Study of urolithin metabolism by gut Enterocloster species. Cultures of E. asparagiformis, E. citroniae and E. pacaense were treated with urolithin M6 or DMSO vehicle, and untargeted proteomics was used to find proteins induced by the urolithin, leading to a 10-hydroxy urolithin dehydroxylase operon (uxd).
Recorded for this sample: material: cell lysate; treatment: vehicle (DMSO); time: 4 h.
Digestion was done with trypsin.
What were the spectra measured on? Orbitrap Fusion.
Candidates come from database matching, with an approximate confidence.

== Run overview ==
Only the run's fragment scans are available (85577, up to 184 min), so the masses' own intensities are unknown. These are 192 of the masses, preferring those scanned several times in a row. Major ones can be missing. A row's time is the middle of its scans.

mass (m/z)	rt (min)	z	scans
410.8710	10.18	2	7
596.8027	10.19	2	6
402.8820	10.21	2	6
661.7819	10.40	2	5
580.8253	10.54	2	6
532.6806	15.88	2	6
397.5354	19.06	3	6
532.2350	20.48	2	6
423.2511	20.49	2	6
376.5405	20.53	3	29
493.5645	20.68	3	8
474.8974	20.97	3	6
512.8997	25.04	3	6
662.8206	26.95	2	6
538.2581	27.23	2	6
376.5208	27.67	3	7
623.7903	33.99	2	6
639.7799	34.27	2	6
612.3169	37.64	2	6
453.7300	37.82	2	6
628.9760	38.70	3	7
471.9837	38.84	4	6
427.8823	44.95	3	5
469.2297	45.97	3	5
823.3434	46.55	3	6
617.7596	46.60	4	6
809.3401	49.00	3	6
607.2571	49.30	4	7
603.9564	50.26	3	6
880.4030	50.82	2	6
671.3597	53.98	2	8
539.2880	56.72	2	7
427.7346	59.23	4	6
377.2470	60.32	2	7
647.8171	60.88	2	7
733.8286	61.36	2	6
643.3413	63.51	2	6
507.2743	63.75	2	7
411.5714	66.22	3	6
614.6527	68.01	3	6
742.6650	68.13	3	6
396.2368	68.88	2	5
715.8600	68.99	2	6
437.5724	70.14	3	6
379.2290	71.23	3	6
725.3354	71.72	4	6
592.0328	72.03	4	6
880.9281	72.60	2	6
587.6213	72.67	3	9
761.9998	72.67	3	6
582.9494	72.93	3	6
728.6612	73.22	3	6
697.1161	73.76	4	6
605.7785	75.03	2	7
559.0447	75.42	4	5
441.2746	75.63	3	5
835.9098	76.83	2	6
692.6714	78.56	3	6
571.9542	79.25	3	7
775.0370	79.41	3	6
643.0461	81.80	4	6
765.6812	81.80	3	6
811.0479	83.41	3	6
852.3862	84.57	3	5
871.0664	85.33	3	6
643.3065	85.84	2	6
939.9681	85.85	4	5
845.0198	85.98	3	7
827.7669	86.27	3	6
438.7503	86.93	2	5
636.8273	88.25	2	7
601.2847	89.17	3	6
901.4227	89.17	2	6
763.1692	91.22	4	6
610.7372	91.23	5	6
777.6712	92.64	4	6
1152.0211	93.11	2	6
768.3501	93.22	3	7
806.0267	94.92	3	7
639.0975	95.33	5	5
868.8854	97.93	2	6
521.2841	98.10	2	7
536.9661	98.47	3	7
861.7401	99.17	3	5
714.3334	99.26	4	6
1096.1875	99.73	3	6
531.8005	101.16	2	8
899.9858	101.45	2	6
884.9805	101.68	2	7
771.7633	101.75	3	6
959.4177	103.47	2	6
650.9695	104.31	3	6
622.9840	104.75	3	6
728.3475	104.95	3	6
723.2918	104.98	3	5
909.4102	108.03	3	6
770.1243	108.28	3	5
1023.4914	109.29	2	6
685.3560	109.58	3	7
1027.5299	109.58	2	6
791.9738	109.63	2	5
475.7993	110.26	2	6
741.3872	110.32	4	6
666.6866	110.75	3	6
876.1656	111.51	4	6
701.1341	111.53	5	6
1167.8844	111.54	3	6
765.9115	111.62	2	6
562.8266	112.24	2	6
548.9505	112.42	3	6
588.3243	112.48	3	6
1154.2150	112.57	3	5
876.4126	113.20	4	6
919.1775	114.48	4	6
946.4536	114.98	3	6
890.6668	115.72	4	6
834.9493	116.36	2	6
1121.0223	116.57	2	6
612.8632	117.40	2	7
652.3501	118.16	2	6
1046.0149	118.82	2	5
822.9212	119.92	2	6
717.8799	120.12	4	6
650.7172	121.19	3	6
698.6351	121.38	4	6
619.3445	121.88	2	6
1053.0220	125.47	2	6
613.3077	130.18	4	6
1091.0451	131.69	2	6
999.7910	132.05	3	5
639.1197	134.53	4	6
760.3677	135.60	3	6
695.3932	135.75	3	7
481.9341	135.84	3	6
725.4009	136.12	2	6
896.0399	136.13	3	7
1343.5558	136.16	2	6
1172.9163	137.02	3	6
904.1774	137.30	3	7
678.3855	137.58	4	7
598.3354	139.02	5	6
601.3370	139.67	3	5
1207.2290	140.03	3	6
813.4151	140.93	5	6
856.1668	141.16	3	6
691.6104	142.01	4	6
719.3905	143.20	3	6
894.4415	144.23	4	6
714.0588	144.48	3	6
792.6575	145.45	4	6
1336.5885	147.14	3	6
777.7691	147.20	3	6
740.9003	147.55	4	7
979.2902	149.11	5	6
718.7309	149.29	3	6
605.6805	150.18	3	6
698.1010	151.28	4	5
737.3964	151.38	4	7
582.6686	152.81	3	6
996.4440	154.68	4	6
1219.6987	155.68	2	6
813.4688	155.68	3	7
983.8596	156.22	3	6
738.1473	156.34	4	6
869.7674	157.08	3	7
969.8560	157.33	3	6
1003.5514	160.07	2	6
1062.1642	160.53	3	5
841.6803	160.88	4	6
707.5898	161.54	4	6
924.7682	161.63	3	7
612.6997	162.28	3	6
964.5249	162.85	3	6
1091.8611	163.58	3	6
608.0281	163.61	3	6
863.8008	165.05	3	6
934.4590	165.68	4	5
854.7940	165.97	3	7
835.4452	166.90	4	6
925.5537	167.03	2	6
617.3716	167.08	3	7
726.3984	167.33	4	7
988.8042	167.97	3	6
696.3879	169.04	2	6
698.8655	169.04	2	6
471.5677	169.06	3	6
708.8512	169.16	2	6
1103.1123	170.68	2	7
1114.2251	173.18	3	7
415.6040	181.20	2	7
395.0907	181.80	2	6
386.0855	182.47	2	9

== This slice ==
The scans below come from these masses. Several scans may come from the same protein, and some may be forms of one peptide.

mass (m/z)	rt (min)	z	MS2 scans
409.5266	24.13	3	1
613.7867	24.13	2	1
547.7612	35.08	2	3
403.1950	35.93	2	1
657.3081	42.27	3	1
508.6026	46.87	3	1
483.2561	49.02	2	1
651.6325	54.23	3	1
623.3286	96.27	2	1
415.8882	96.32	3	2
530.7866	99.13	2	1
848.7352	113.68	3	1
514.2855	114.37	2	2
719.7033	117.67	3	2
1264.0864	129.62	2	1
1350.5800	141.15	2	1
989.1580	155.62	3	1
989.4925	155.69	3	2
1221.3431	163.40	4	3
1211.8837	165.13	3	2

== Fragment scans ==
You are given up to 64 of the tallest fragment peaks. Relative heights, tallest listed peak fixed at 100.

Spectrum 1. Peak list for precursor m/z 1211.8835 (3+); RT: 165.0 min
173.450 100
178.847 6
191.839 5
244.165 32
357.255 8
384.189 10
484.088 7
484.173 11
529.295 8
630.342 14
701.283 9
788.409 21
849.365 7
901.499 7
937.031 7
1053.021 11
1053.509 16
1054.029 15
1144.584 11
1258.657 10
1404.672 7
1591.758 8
Peaks accounted for:
y2: 244.17
y3: 357.26
y5: 529.30
y6: 630.34
y8: 788.41
y9: 901.50
y11: 1144.58
y20++: 1053.02
int. PSAQ: 384.19
Matches: {"LGADTGYDC[+58.0055]INNYAPSAQMADFLNELSATGDIPK": "weak"}
From: Uronate isomerase (uxaC, C0D8N1, [Clostridium] asparagiforme), if the peptide is right

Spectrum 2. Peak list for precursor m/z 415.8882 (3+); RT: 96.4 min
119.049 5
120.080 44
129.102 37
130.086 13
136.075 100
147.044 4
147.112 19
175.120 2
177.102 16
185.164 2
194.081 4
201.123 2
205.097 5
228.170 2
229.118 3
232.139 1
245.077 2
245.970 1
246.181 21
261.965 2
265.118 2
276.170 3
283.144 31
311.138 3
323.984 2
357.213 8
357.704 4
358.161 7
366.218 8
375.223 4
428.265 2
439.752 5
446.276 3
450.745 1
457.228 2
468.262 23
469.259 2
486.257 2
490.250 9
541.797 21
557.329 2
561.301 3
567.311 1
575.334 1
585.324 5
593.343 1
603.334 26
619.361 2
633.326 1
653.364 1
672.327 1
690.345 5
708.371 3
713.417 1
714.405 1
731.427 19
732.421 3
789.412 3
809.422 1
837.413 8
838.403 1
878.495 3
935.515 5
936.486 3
Peaks accounted for:
y1: 147.11
y2: 246.18
y3: 375.22
y4: 490.25
y5: 603.33
y6: 731.43
y6++: 366.22
y7: 878.50
y7++: 439.75
y8: 935.52
y8++: 468.26
y9++: 541.80
b2: 311.14
y1-H2O: 129.10
y1-NH3: 130.09
y2-H2O: 228.17
y3-H2O: 357.21
y5-H2O: 585.32
y6-H2O: 713.42
y6-NH3: 714.41
y6-NH3++: 357.70
a2: 283.14
int. FG-CO: 177.10
int. LD-CO: 201.12
int. FG: 205.10
int. LD: 229.12
int. DE: 245.08
int. FK: 276.17
int. LDE: 358.16
int. GFKL: 446.28
int. LDEV: 457.23
int. KLDE: 486.26
immonium F: 120.08
immonium Y: 136.08
Matches: {"YFGFKLDEVK": "very strong"}
From: Uronate isomerase (uxaC, C0D8N1, [Clostridium] asparagiforme)

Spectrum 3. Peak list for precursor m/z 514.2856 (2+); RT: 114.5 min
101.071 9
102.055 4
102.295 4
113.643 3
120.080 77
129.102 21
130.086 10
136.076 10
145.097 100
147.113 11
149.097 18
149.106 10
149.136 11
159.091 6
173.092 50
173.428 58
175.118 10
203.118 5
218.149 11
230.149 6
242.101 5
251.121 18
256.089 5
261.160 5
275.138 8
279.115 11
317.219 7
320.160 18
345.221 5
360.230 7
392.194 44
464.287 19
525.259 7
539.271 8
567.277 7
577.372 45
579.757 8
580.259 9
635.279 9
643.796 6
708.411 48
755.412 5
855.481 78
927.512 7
Peaks accounted for:
y1: 147.11
y2: 218.15
y3: 317.22
y4: 464.29
y5: 577.37
y6: 708.41
y7: 855.48
b2: 173.09
b3: 320.16
y1-H2O: 129.10
y1-NH3: 130.09
a2: 145.10
int. FM-CO: 251.12
int. LF: 261.16
int. FM: 279.12
int. LFV: 360.23
int. FMLF: 539.27
immonium F: 120.08
Matches: {"TAFMLFVAK": "very strong"}
From: Uronate isomerase (uxaC, C0D8N1, [Clostridium] asparagiforme)

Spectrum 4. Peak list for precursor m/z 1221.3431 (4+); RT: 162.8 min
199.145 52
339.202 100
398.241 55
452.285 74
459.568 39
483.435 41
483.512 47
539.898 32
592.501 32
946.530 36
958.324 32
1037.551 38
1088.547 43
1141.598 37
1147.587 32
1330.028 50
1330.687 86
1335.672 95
Peaks accounted for: nothing assigned
Matches: no peptide assigned

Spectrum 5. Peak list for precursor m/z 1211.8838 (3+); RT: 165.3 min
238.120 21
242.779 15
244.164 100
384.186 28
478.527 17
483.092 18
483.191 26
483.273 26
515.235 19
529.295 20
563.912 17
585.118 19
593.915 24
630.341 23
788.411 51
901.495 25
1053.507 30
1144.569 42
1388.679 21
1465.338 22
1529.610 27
Peaks accounted for:
y2: 244.16
y5: 529.30
y6: 630.34
y8: 788.41
y9: 901.50
y11: 1144.57
b14: 1529.61
int. PSAQ: 384.19
Matches: {"LGADTGYDC[+58.0055]INNYAPSAQMADFLNELSATGDIPK": "weak"}
From: Uronate isomerase (uxaC, C0D8N1, [Clostridium] asparagiforme), if the peptide is right

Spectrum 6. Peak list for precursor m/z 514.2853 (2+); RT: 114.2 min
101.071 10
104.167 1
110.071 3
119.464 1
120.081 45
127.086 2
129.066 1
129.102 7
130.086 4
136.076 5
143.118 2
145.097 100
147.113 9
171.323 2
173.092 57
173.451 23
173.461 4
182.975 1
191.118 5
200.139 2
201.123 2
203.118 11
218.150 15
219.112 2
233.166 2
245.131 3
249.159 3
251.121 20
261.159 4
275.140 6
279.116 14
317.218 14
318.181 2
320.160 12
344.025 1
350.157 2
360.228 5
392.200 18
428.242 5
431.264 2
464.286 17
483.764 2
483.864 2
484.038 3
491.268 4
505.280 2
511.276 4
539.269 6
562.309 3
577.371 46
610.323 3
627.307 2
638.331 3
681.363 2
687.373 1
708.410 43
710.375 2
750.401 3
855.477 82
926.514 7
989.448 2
The same precursor as scan 3 and at about the same time. Recurring here: scan 3's b3, y1, y2, y3, y4, y5, y6 and y7.
Peaks accounted for:
y1: 147.11
y2: 218.15
y3: 317.22
y4: 464.29
y5: 577.37
y6: 708.41
y7: 855.48
y7++: 428.24
y8: 926.51
b2: 173.09
b3: 320.16
y1-H2O: 129.10
y1-NH3: 130.09
y2-H2O: 200.14
y2-NH3: 201.12
a2: 145.10
prec-H2O++: 505.28
int. AF-CO: 191.12
int. AF: 219.11
int. LF-CO: 233.17
int. ML: 245.13
int. FM-CO: 251.12
int. LF: 261.16
int. FM: 279.12
int. FVA: 318.18
int. LFV: 360.23
int. FML: 392.20
int. LFVA: 431.26
int. MLFV: 491.27
int. FMLF: 539.27
immonium F: 120.08
Matches: {"TAFMLFVAK": "very strong"}
From: Uronate isomerase (uxaC, C0D8N1, [Clostridium] asparagiforme)

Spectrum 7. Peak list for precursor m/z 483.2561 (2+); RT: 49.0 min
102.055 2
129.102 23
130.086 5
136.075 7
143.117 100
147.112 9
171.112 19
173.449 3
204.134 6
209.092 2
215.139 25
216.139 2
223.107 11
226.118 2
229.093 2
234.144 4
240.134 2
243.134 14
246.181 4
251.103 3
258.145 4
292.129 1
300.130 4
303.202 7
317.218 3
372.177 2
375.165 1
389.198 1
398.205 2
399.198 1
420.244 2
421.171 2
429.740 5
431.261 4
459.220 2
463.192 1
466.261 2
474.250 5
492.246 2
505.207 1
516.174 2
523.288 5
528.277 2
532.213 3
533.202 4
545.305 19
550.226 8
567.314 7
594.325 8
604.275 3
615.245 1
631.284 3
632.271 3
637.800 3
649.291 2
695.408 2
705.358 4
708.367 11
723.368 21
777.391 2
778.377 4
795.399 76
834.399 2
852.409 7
Peaks accounted for:
y1: 147.11
y2: 246.18
y3: 317.22
y4: 431.26
y5: 545.31
y6: 708.37
y7: 795.40
y7++: 398.21
b2: 171.11
b3: 258.15
b6: 649.29
y1-H2O: 129.10
y1-NH3: 130.09
y5-NH3: 528.28
y7-H2O: 777.39
y7-NH3: 778.38
y7-H2O++: 389.20
b3-H2O: 240.13
b6-H2O: 631.28
b6-NH3: 632.27
a2: 143.12
prec-H2O++: 474.25
int. SY-CO: 223.11
int. NN: 229.09
int. SY: 251.10
int. NNA: 300.13
int. NNAV: 399.20
int. YNNA: 463.19
immonium Y: 136.08
Matches: {"GISYNNAVK": "very strong"}
From: Uronate isomerase (uxaC, C0D8N1, [Clostridium] asparagiforme)

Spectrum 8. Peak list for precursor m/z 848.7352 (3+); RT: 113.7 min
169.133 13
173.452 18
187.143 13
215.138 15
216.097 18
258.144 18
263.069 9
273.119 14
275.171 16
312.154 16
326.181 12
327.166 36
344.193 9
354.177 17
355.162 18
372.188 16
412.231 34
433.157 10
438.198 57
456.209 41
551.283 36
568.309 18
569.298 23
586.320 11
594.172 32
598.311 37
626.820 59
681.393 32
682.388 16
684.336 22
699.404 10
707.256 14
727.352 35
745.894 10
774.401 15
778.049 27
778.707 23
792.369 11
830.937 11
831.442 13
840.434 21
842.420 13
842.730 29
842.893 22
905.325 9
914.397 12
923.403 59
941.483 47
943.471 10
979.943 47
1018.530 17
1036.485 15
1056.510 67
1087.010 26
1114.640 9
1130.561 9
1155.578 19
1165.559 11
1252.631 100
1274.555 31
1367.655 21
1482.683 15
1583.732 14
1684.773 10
Peaks accounted for:
y2: 275.17
y3: 412.23
y4: 598.31
y5: 727.35
y6: 840.43
y7: 941.48
y8: 1056.51
y9: 1155.58
y10: 1252.63
y10++: 626.82
y11: 1367.66
y11++: 684.34
y12: 1482.68
y13: 1583.73
y13++: 792.37
y14: 1684.77
y14++: 842.89
y15++: 923.40
y16++: 979.94
y17++: 1036.49
y18++: 1087.01
b2: 216.10
b3: 273.12
b4: 372.19
b6: 586.32
b7: 699.40
y2-NH3: 258.14
y15-H2O++: 914.40
b4-H2O: 354.18
b4-NH3: 355.16
b5-NH3: 456.21
b6-H2O: 568.31
b6-NH3: 569.30
b7-H2O: 681.39
b12-H2O: 1274.56
a4: 344.19
prec-H2O+++: 842.73
int. TL-CO: 187.14
int. TL: 215.14
int. C[+58.0055]T: 263.07
int. DPV: 312.15
int. TTDD: 433.16
Matches: {"QSGVTLIC[+58.0055]TTDDPVDTLEWHQK": "strong"}
From: Uronate isomerase (uxaC, C0D8N1, [Clostridium] asparagiforme)

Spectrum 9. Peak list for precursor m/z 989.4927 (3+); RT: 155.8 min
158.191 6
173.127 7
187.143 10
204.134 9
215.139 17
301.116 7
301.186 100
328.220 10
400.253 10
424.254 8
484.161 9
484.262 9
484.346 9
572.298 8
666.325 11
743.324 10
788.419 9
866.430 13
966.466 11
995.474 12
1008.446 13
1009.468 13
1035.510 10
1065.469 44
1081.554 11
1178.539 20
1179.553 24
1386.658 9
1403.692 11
Peaks accounted for:
y2: 204.13
y3: 301.19
y4: 400.25
y6: 572.30
y9: 1008.45
y10: 1065.47
y11: 1178.54
b2: 215.14
b3: 328.22
b13: 1403.69
y19-H2O++: 966.47
b7-NH3: 788.42
b13-NH3: 1386.66
a2: 187.14
int. DNA: 301.12
Matches: {"TILYSLNPNDNASIASIIGC[+58.0055]FQGDVPGK at M+1": "strong"}
From: Uronate isomerase (uxaC, C0D8N1, [Clostridium] asparagiforme)

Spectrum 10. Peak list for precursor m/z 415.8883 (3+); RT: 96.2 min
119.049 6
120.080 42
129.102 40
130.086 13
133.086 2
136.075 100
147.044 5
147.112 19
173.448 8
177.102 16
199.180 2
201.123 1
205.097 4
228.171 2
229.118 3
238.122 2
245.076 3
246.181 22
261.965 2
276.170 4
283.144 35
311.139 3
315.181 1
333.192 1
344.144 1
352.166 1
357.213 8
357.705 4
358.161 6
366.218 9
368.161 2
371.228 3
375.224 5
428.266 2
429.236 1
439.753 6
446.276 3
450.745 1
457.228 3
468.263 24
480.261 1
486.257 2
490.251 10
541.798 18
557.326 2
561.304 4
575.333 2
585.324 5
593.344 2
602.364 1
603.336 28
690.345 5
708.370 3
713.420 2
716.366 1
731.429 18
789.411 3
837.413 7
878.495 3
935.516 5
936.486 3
The same precursor as scan 2 and at about the same time. Recurring here: that scan's y5, y6, y6++, y7, y7++, y8, y8++ and y9++.
Peaks accounted for:
y1: 147.11
y2: 246.18
y3: 375.22
y4: 490.25
y5: 603.34
y6: 731.43
y6++: 366.22
y7: 878.50
y7++: 439.75
y8: 935.52
y8++: 468.26
y9++: 541.80
b2: 311.14
b3: 368.16
y1-H2O: 129.10
y1-NH3: 130.09
y2-H2O: 228.17
y3-H2O: 357.21
y5-H2O: 585.32
y6-H2O: 713.42
y6-NH3++: 357.71
a2: 283.14
int. FG-CO: 177.10
int. LD-CO: 201.12
int. FG: 205.10
int. LD: 229.12
int. DE: 245.08
int. FK: 276.17
int. GFK: 333.19
int. DEV: 344.14
int. FGF: 352.17
int. LDE: 358.16
int. GFKL: 446.28
int. LDEV: 457.23
int. FGFK: 480.26
int. KLDE: 486.26
immonium F: 120.08
immonium Y: 136.08
Matches: {"YFGFKLDEVK": "very strong"}
From: Uronate isomerase (uxaC, C0D8N1, [Clostridium] asparagiforme)

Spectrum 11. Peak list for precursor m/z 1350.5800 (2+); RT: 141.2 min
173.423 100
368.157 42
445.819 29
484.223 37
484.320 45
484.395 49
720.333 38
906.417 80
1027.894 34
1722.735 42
Peaks accounted for:
y6: 720.33
y7: 906.42
b3: 368.16
Matches: {"YFGYDGYLNGDTAEEVWNLC[+58.0055]NAK": "weak"}
From: Uronate isomerase (uxaC, C0D8N1, [Clostridium] asparagiforme), if the peptide is right

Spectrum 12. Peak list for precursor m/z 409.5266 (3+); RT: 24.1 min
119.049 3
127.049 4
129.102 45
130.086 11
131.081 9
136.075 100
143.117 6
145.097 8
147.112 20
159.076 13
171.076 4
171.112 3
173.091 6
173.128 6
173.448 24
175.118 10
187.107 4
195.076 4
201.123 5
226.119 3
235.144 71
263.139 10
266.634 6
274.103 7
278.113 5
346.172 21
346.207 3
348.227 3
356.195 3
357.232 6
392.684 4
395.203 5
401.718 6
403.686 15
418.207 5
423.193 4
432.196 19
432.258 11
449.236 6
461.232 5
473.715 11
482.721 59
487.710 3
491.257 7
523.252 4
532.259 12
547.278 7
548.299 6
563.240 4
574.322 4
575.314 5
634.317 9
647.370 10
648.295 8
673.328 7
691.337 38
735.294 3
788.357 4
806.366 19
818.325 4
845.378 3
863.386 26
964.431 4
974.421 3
Peaks accounted for:
y1: 147.11
y3: 432.26
y4: 547.28
y5: 634.32
y6: 691.34
y6++: 346.17
y7: 806.37
y7++: 403.69
y8: 863.39
y8++: 432.20
y9: 964.43
y9++: 482.72
y10++: 532.26
b2: 263.14
y1-H2O: 129.10
y1-NH3: 130.09
y6-H2O: 673.33
y7-H2O: 788.36
y8-H2O: 845.38
y8-H2O++: 423.19
y9-H2O++: 473.72
y10-H2O++: 523.25
a2: 235.14
int. TG-CO: 131.08
int. TG: 159.08
int. VT-CO: 173.13
int. VT: 201.12
int. TGD: 274.10
immonium Y: 136.08
Matches: {"YVTGDGSDREK": "very strong"}
From: Uronate isomerase (uxaC, C0D8N1, [Clostridium] asparagiforme)

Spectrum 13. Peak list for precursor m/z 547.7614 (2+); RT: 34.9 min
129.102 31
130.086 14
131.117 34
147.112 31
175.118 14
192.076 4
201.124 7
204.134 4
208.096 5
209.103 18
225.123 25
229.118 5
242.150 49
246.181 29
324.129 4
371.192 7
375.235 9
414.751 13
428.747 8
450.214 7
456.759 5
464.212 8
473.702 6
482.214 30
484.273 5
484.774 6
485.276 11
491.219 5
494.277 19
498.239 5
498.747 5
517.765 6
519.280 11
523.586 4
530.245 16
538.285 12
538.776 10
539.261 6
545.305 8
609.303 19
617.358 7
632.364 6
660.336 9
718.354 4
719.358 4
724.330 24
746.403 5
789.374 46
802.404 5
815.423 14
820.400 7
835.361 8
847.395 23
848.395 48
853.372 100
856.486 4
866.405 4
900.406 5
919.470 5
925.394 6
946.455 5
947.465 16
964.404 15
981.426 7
Peaks accounted for:
y1: 175.12
y3: 375.24
y5: 609.30
y6: 724.33
y7: 853.37
y8: 981.43
y8++: 491.22
b2: 242.15
b3: 371.19
y5-CH4SO: 545.31
y7-CH4SO: 789.37
y7-H2O: 835.36
y8-NH3: 964.40
y8-H2O++: 482.21
b2-NH3: 225.12
Matches: {"LQEDSM[Oxidation]TVR": "very strong"}
From: Uronate isomerase (uxaC, C0D8N1, [Clostridium] asparagiforme)

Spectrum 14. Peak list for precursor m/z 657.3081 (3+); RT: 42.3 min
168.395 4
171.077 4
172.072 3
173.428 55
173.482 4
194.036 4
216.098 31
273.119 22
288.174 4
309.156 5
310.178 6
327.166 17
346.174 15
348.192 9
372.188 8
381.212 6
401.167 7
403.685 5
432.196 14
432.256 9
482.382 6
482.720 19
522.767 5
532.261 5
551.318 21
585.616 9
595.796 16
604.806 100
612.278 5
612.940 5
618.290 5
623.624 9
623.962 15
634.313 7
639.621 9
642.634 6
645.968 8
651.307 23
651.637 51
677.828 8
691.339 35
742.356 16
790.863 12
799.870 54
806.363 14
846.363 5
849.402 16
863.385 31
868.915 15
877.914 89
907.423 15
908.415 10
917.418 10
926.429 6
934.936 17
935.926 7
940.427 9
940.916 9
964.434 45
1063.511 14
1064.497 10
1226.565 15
Against scan 12, the neutral mass is about 743.34 Da heavier. Shared peaks include scan 12's y6, y6++, y7, y7++, y8, y8++, y9 and y9++.
Peaks accounted for:
y3: 432.26
y5: 634.31
y6: 691.34
y6++: 346.17
y7: 806.36
y7++: 403.69
y8: 863.39
y8++: 432.20
y9: 964.43
y9++: 482.72
y10: 1063.51
y11: 1226.57
y12++: 677.83
y13++: 742.36
y14++: 799.87
y15++: 849.40
y16++: 877.91
y17++: 934.94
y17+++: 623.62
b2: 216.10
b3: 273.12
b4: 372.19
b8: 907.42
y8-NH3: 846.36
y14-H2O++: 790.86
y16-H2O++: 868.92
y17-NH3++: 926.43
prec-H2O+++: 651.31
prec-NH3+++: 651.64
int. NG: 172.07
int. GVDE: 401.17
y17+++ isotope: 623.96
Matches: {"TNGVDEKYVTGDGSDREK": "very strong"}
From: Uronate isomerase (uxaC, C0D8N1, [Clostridium] asparagiforme)

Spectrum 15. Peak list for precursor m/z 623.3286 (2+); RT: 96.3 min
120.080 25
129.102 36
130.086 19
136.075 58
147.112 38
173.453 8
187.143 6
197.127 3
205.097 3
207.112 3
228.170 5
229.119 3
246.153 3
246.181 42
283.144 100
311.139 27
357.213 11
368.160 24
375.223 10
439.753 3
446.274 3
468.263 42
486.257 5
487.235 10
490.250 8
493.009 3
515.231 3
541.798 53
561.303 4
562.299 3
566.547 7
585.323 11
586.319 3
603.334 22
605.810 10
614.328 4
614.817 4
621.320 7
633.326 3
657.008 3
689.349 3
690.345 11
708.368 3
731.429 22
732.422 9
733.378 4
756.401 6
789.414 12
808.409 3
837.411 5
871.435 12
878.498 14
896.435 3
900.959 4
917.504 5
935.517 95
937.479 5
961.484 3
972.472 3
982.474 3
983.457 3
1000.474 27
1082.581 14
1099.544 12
The same neutral mass as scan 2, in a different charge state and at about the same time. The peaks in common include scan 2's y4, y5, y6, y7, y7++, y8, y8++ and y9++.
Peaks accounted for:
y1: 147.11
y2: 246.18
y3: 375.22
y4: 490.25
y5: 603.33
y6: 731.43
y7: 878.50
y7++: 439.75
y8: 935.52
y8++: 468.26
y9: 1082.58
y9++: 541.80
b2: 311.14
b3: 368.16
b4: 515.23
b6: 756.40
b7: 871.44
b8: 1000.47
b9: 1099.54
y1-H2O: 129.10
y1-NH3: 130.09
y2-H2O: 228.17
y3-H2O: 357.21
y5-H2O: 585.32
y8-H2O: 917.50
b8-H2O: 982.47
b8-NH3: 983.46
a2: 283.14
a4: 487.24
prec-H2O++: 614.33
prec-NH3++: 614.82
int. FG: 205.10
int. LD: 229.12
int. GFKL: 446.27
int. KLDE: 486.26
immonium F: 120.08
immonium Y: 136.08
Matches: {"YFGFKLDEVK": "very strong"}
From: Uronate isomerase (uxaC, C0D8N1, [Clostridium] asparagiforme)

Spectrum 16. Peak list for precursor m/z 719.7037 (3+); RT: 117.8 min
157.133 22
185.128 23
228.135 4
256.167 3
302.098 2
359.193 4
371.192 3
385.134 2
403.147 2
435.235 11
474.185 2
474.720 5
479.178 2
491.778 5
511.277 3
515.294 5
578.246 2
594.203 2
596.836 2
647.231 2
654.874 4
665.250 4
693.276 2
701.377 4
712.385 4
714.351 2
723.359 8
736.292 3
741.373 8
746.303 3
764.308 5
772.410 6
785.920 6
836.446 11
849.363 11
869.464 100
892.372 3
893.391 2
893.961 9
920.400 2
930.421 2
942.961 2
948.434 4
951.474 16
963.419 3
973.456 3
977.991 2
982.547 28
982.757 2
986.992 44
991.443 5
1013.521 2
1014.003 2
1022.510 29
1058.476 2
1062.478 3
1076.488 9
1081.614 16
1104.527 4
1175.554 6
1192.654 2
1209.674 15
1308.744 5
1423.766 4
Peaks accounted for:
y3: 359.19
y4: 515.29
y5: 701.38
y6: 772.41
y7: 869.46
y7++: 435.24
y8: 982.55
y8++: 491.78
y9: 1081.61
y10: 1209.67
y11: 1308.74
y11++: 654.87
y12: 1423.77
y12++: 712.39
y13++: 785.92
y14++: 836.45
y15++: 893.96
y16++: 951.47
y17++: 986.99
y18++: 1022.51
b2: 185.13
b3: 256.17
b4: 371.19
b8: 849.36
b9: 948.43
b10: 1076.49
b11: 1175.55
y10-NH3: 1192.65
y16-NH3++: 942.96
y17-H2O++: 977.99
y18-NH3++: 1014.00
b9-H2O: 930.42
b10-H2O: 1058.48
a2: 157.13
int. VQ: 228.14
int. ADD: 302.10
int. ADDT: 403.15
int. DDTF: 479.18
int. PAWR: 511.28
int. PAWRPD: 723.36
Matches: {"IAADDTFDVQVLPAWRPDK": "very strong"}
From: Uronate isomerase (uxaC, C0D8N1, [Clostridium] asparagiforme)

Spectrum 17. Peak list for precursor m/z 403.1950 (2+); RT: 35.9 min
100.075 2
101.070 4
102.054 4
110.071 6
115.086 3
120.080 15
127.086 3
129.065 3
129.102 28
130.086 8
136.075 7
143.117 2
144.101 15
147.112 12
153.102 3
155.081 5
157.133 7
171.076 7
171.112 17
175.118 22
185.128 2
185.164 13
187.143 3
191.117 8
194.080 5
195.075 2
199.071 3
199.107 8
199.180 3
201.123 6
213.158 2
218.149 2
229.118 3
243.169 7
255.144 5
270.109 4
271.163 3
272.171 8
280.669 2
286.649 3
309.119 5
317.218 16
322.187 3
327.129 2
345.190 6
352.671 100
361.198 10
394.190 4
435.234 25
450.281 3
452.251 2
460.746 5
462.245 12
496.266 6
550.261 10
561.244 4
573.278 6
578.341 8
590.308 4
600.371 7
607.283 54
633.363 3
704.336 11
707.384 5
Peaks accounted for:
y1: 175.12
y2: 272.17
y3: 435.23
y4: 550.26
y5: 607.28
y6: 704.34
y6++: 352.67
b2: 199.11
y2-NH3: 255.14
a2: 171.11
prec-H2O++: 394.19
int. PG-CO: 127.09
int. PG: 155.08
int. PGD: 270.11
immonium Y: 136.08
Matches: {"TPGDYPR": "very strong"}
From: Pyruvate phosphate dikinase, PEP/pyruvate binding domain protein (CLOSTASPAR_02076, C0CYK0, [Clostridium] asparagiforme)

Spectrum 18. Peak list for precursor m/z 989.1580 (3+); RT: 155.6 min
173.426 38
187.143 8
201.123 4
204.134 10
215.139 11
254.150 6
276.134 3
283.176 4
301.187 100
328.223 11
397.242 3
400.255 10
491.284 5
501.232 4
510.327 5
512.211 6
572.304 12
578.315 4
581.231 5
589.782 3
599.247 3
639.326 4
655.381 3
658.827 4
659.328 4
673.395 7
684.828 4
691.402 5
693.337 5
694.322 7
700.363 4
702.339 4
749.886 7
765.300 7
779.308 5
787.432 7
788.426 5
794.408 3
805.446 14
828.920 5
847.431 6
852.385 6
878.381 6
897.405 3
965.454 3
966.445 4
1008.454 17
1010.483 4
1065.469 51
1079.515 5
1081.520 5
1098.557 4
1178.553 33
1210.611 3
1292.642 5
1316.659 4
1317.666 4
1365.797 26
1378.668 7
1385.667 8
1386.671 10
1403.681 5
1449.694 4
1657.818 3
Peaks accounted for:
y2: 204.13
y3: 301.19
y4: 400.26
y6: 572.30
y7: 700.36
y8: 847.43
y9: 1008.45
y10: 1065.47
y11: 1178.55
y11++: 589.78
y13: 1378.67
y14: 1449.69
b2: 215.14
b3: 328.22
b4: 491.28
b5: 578.32
b6: 691.40
b7: 805.45
b12: 1316.66
b13: 1403.68
y3-H2O: 283.18
b6-H2O: 673.40
b7-H2O: 787.43
b7-NH3: 788.43
b13-H2O: 1385.67
b16-NH3: 1657.82
a2: 187.14
int. SL: 201.12
int. VPG: 254.15
int. FQ: 276.13
int. PNDNA: 512.21
b12 isotope: 1317.67
b13-H2O isotope: 1386.67
Matches: {"TILYSLNPNDNASIASIIGC[+58.0055]FQGDVPGK": "strong"}
From: Uronate isomerase (uxaC, C0D8N1, [Clostridium] asparagiforme)

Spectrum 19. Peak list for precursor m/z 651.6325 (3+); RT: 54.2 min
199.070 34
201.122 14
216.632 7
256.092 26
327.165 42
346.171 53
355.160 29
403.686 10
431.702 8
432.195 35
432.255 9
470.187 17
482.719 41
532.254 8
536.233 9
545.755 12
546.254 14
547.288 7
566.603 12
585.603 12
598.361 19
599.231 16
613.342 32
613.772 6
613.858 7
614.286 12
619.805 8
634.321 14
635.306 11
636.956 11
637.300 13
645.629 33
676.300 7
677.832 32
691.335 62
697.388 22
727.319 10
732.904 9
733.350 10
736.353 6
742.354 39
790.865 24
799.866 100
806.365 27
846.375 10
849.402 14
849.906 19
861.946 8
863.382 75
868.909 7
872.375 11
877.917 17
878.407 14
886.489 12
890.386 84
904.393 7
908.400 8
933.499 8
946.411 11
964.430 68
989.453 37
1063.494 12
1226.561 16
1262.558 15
Against scan 14, the neutral mass is about 17.03 Da lighter. The peaks in common include scan 14's y9++, y10, y11, y12++, y13++, y14++, y15++ and y16++. Moved by the same mass: that scan's b2 to 199.07, b3 to 256.09, b4 to 355.16, b8 to 890.39.
Peaks accounted for:
y3: 432.26
y3++: 216.63
y4: 547.29
y5: 634.32
y6: 691.34
y6++: 346.17
y7: 806.37
y7++: 403.69
y8: 863.38
y8++: 432.20
y9: 964.43
y9++: 482.72
y10: 1063.49
y10++: 532.25
y11: 1226.56
y12++: 677.83
y13++: 742.35
y14++: 799.87
y15++: 849.40
y15+++: 566.60
y16++: 877.92
b2: 199.07
b3: 256.09
b4: 355.16
b5: 470.19
b6: 599.23
b7: 727.32
b8: 890.39
b9: 989.45
b10++: 545.76
b12: 1262.56
y9-H2O: 946.41
y13-H2O++: 733.35
y14-H2O++: 790.87
y16-H2O++: 868.91
b8-H2O: 872.38
a4: 327.17
prec-H2O+++: 645.63
int. VT: 201.12
int. DEKY: 536.23
b10++ isotope: 546.25
y15++ isotope: 849.91
Matches: {"TN[Ammonia-loss]GVDEKYVTGDGSDREK": "moderate"}
From: Uronate isomerase (uxaC, C0D8N1, [Clostridium] asparagiforme), if the peptide is right

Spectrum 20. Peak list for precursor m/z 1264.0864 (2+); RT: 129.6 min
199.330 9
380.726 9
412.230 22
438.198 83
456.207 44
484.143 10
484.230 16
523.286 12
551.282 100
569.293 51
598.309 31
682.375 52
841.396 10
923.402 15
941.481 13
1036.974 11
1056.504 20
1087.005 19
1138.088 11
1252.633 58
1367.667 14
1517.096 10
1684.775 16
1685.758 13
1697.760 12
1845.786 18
Compared with scan 8, the neutral mass is about 17.03 Da lighter. Shared peaks include that scan's y4, y7, y8, y10, y11, y14, y15++ and y18++. Moved by the same mass: that scan's b6 to 569.29, b7 to 682.38.
Peaks accounted for:
y3: 412.23
y4: 598.31
y7: 941.48
y8: 1056.50
y10: 1252.63
y11: 1367.67
y14: 1684.78
y15: 1845.79
y15++: 923.40
y18++: 1087.01
b5: 456.21
b6: 569.29
b7: 682.38
b5-H2O: 438.20
b6-H2O: 551.28
Matches: {"[-17.0265]-QSGVTLIC[+58.0055]TTDDPVDTLEWHQK": "strong"}
From: Uronate isomerase (uxaC, C0D8N1, [Clostridium] asparagiforme)

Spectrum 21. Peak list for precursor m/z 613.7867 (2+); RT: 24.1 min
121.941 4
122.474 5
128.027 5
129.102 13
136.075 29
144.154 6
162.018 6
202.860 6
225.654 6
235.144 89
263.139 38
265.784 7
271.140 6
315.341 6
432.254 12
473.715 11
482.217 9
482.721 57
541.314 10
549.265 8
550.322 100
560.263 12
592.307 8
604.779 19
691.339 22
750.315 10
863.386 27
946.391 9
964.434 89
Same neutral mass as scan 12, at another charge and at about the same time. Recurring here: scan 12's b2, y3, y6, y8, y9 and y9++.
Peaks accounted for:
y3: 432.25
y6: 691.34
y8: 863.39
y9: 964.43
y9++: 482.72
b2: 263.14
y1-H2O: 129.10
y9-H2O++: 473.72
a2: 235.14
prec-H2O++: 604.78
immonium Y: 136.08
Matches: {"YVTGDGSDREK": "strong"}
From: Uronate isomerase (uxaC, C0D8N1, [Clostridium] asparagiforme)

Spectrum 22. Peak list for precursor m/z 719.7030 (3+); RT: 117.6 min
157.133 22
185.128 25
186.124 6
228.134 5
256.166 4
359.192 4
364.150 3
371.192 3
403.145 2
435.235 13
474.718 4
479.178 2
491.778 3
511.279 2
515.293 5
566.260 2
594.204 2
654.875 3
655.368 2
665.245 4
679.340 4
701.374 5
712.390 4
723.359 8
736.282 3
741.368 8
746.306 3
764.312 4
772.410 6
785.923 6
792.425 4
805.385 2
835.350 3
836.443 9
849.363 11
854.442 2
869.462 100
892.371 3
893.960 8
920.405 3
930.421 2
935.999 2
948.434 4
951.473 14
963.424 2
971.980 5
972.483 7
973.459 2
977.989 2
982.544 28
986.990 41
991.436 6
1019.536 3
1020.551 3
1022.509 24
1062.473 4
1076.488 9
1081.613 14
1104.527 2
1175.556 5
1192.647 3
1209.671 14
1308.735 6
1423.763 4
The same precursor as scan 16 and at about the same time. The peaks in common include that scan's y12, y12++, y13++, y14++, y15++, y16++, y17++ and y18++.
Peaks accounted for:
y3: 359.19
y4: 515.29
y5: 701.37
y6: 772.41
y7: 869.46
y7++: 435.24
y8: 982.54
y8++: 491.78
y9: 1081.61
y10: 1209.67
y11: 1308.74
y11++: 654.88
y12: 1423.76
y12++: 712.39
y13++: 785.92
y14++: 836.44
y15++: 893.96
y16++: 951.47
y17++: 986.99
y18++: 1022.51
b2: 185.13
b3: 256.17
b4: 371.19
b8: 849.36
b9: 948.43
b10: 1076.49
b11: 1175.56
y10-NH3: 1192.65
y17-H2O++: 977.99
b9-H2O: 930.42
a2: 157.13
int. VQ: 228.13
int. DTF: 364.15
int. ADDT: 403.15
int. DDTF: 479.18
int. PAWR: 511.28
int. PAWRPD: 723.36
Matches: {"IAADDTFDVQVLPAWRPDK": "very strong"}
From: Uronate isomerase (uxaC, C0D8N1, [Clostridium] asparagiforme)

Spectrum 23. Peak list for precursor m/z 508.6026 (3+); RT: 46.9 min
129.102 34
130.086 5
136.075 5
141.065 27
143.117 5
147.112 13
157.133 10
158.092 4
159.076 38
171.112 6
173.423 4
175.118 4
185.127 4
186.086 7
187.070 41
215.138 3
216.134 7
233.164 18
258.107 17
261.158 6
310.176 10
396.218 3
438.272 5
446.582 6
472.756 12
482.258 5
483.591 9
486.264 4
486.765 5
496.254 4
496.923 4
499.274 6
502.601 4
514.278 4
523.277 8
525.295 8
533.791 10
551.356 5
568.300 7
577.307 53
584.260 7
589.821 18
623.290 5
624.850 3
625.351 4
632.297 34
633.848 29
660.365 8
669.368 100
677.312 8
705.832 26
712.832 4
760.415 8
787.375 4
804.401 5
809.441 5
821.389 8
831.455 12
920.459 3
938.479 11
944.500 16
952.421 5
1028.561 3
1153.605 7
Peaks accounted for:
y1: 147.11
y2: 310.18
y3: 438.27
y4: 551.36
y6: 809.44
y7: 938.48
y8++: 533.79
y9: 1153.61
y9++: 577.31
y10++: 633.85
y11++: 669.37
y11+++: 446.58
b2: 187.07
b3: 258.11
y1-H2O: 129.10
y1-NH3: 130.09
y6-H2O++: 396.22
y10-H2O++: 624.85
y11-H2O++: 660.37
b6-H2O: 568.30
a2: 159.08
prec-H2O+++: 502.60
int. AI-CO: 157.13
int. AI: 185.13
int. SK: 216.13
immonium Y: 136.08
y10-H2O++ isotope: 625.35
Matches: {"GEAISKEEELKYK": "very strong"}
From: Uronate isomerase (uxaC, C0D8N1, [Clostridium] asparagiforme)

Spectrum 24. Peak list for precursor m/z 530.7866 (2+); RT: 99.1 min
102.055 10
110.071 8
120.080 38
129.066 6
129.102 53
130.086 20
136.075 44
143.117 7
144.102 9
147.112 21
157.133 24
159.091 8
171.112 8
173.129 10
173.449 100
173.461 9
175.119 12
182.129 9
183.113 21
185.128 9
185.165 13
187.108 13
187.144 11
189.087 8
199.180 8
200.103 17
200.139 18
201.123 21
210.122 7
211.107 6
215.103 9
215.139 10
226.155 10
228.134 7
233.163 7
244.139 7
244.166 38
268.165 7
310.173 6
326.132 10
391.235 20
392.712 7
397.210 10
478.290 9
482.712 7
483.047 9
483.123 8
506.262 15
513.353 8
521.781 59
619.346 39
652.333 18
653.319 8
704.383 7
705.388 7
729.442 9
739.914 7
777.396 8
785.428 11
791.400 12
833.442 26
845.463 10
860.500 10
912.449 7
Peaks accounted for:
y1: 147.11
y2: 244.17
y3: 391.24
y4: 506.26
y5: 619.35
y5++: 310.17
y7: 833.44
b2: 228.13
y1-H2O: 129.10
y1-NH3: 130.09
y2-H2O: 226.16
b2-H2O: 210.12
b2-NH3: 211.11
b3-NH3: 326.13
b6-H2O: 652.33
b6-NH3: 653.32
a2: 200.14
prec-H2O++: 521.78
immonium F: 120.08
Matches: {"QVDVLDFPK": "very strong"}
From: Pyruvate phosphate dikinase, PEP/pyruvate binding domain protein (CLOSTASPAR_02076, C0CYK0, [Clostridium] asparagiforme)

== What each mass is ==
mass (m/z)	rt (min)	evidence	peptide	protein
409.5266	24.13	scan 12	YVTGDGSDREK	uxaC
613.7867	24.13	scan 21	YVTGDGSDREK	uxaC
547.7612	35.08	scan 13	LQEDSM[Oxidation]TVR	uxaC
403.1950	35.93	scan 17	TPGDYPR	Pyruvate phosphate dikinase, PEP/pyruvate binding domain protein (C0CYK0)
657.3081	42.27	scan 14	TNGVDEKYVTGDGSDREK	uxaC
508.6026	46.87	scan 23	GEAISKEEELKYK	uxaC
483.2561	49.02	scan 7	GISYNNAVK	uxaC
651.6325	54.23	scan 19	TN[Ammonia-loss]GVDEKYVTGDGSDREK (uncertain)	uxaC, if the peptide is right
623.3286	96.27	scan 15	YFGFKLDEVK	uxaC
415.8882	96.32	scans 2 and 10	YFGFKLDEVK	uxaC
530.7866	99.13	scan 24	QVDVLDFPK	Pyruvate phosphate dikinase, PEP/pyruvate binding domain protein (C0CYK0)
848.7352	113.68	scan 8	QSGVTLIC[+58.0055]TTDDPVDTLEWHQK	uxaC
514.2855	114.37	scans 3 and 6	TAFMLFVAK	uxaC
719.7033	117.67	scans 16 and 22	IAADDTFDVQVLPAWRPDK	uxaC
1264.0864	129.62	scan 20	[-17.0265]-QSGVTLIC[+58.0055]TTDDPVDTLEWHQK	uxaC
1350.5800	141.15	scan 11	YFGYDGYLNGDTAEEVWNLC[+58.0055]NAK (uncertain)	uxaC, if the peptide is right
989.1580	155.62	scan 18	TILYSLNPNDNASIASIIGC[+58.0055]FQGDVPGK	uxaC
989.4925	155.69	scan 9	TILYSLNPNDNASIASIIGC[+58.0055]FQGDVPGK at M+1	uxaC
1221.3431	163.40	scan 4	unknown	-
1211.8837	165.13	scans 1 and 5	LGADTGYDC[+58.0055]INNYAPSAQMADFLNELSATGDIPK (uncertain)	uxaC, if the peptide is right

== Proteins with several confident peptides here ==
- Scans 2, 3, 6, 7, 8, 9, 10, 12, 13, 14, 15, 16, 18, 20, 21, 22 and 23: 10 peptides of Uronate isomerase (uxaC, C0D8N1, [Clostridium] asparagiforme). These scans cover residues 67-84, 134-142, 147-187, 263-284, 345-372 and 453-471 of its 471 residues. Scans 1, 5, 11 and 19 may belong here too.
- Scans 17 and 24: 2 peptides of Pyruvate phosphate dikinase, PEP/pyruvate binding domain protein (CLOSTASPAR_02076, C0CYK0, [Clostridium] asparagiforme). These scans cover residues 281-287 and 312-320 of its 625 residues.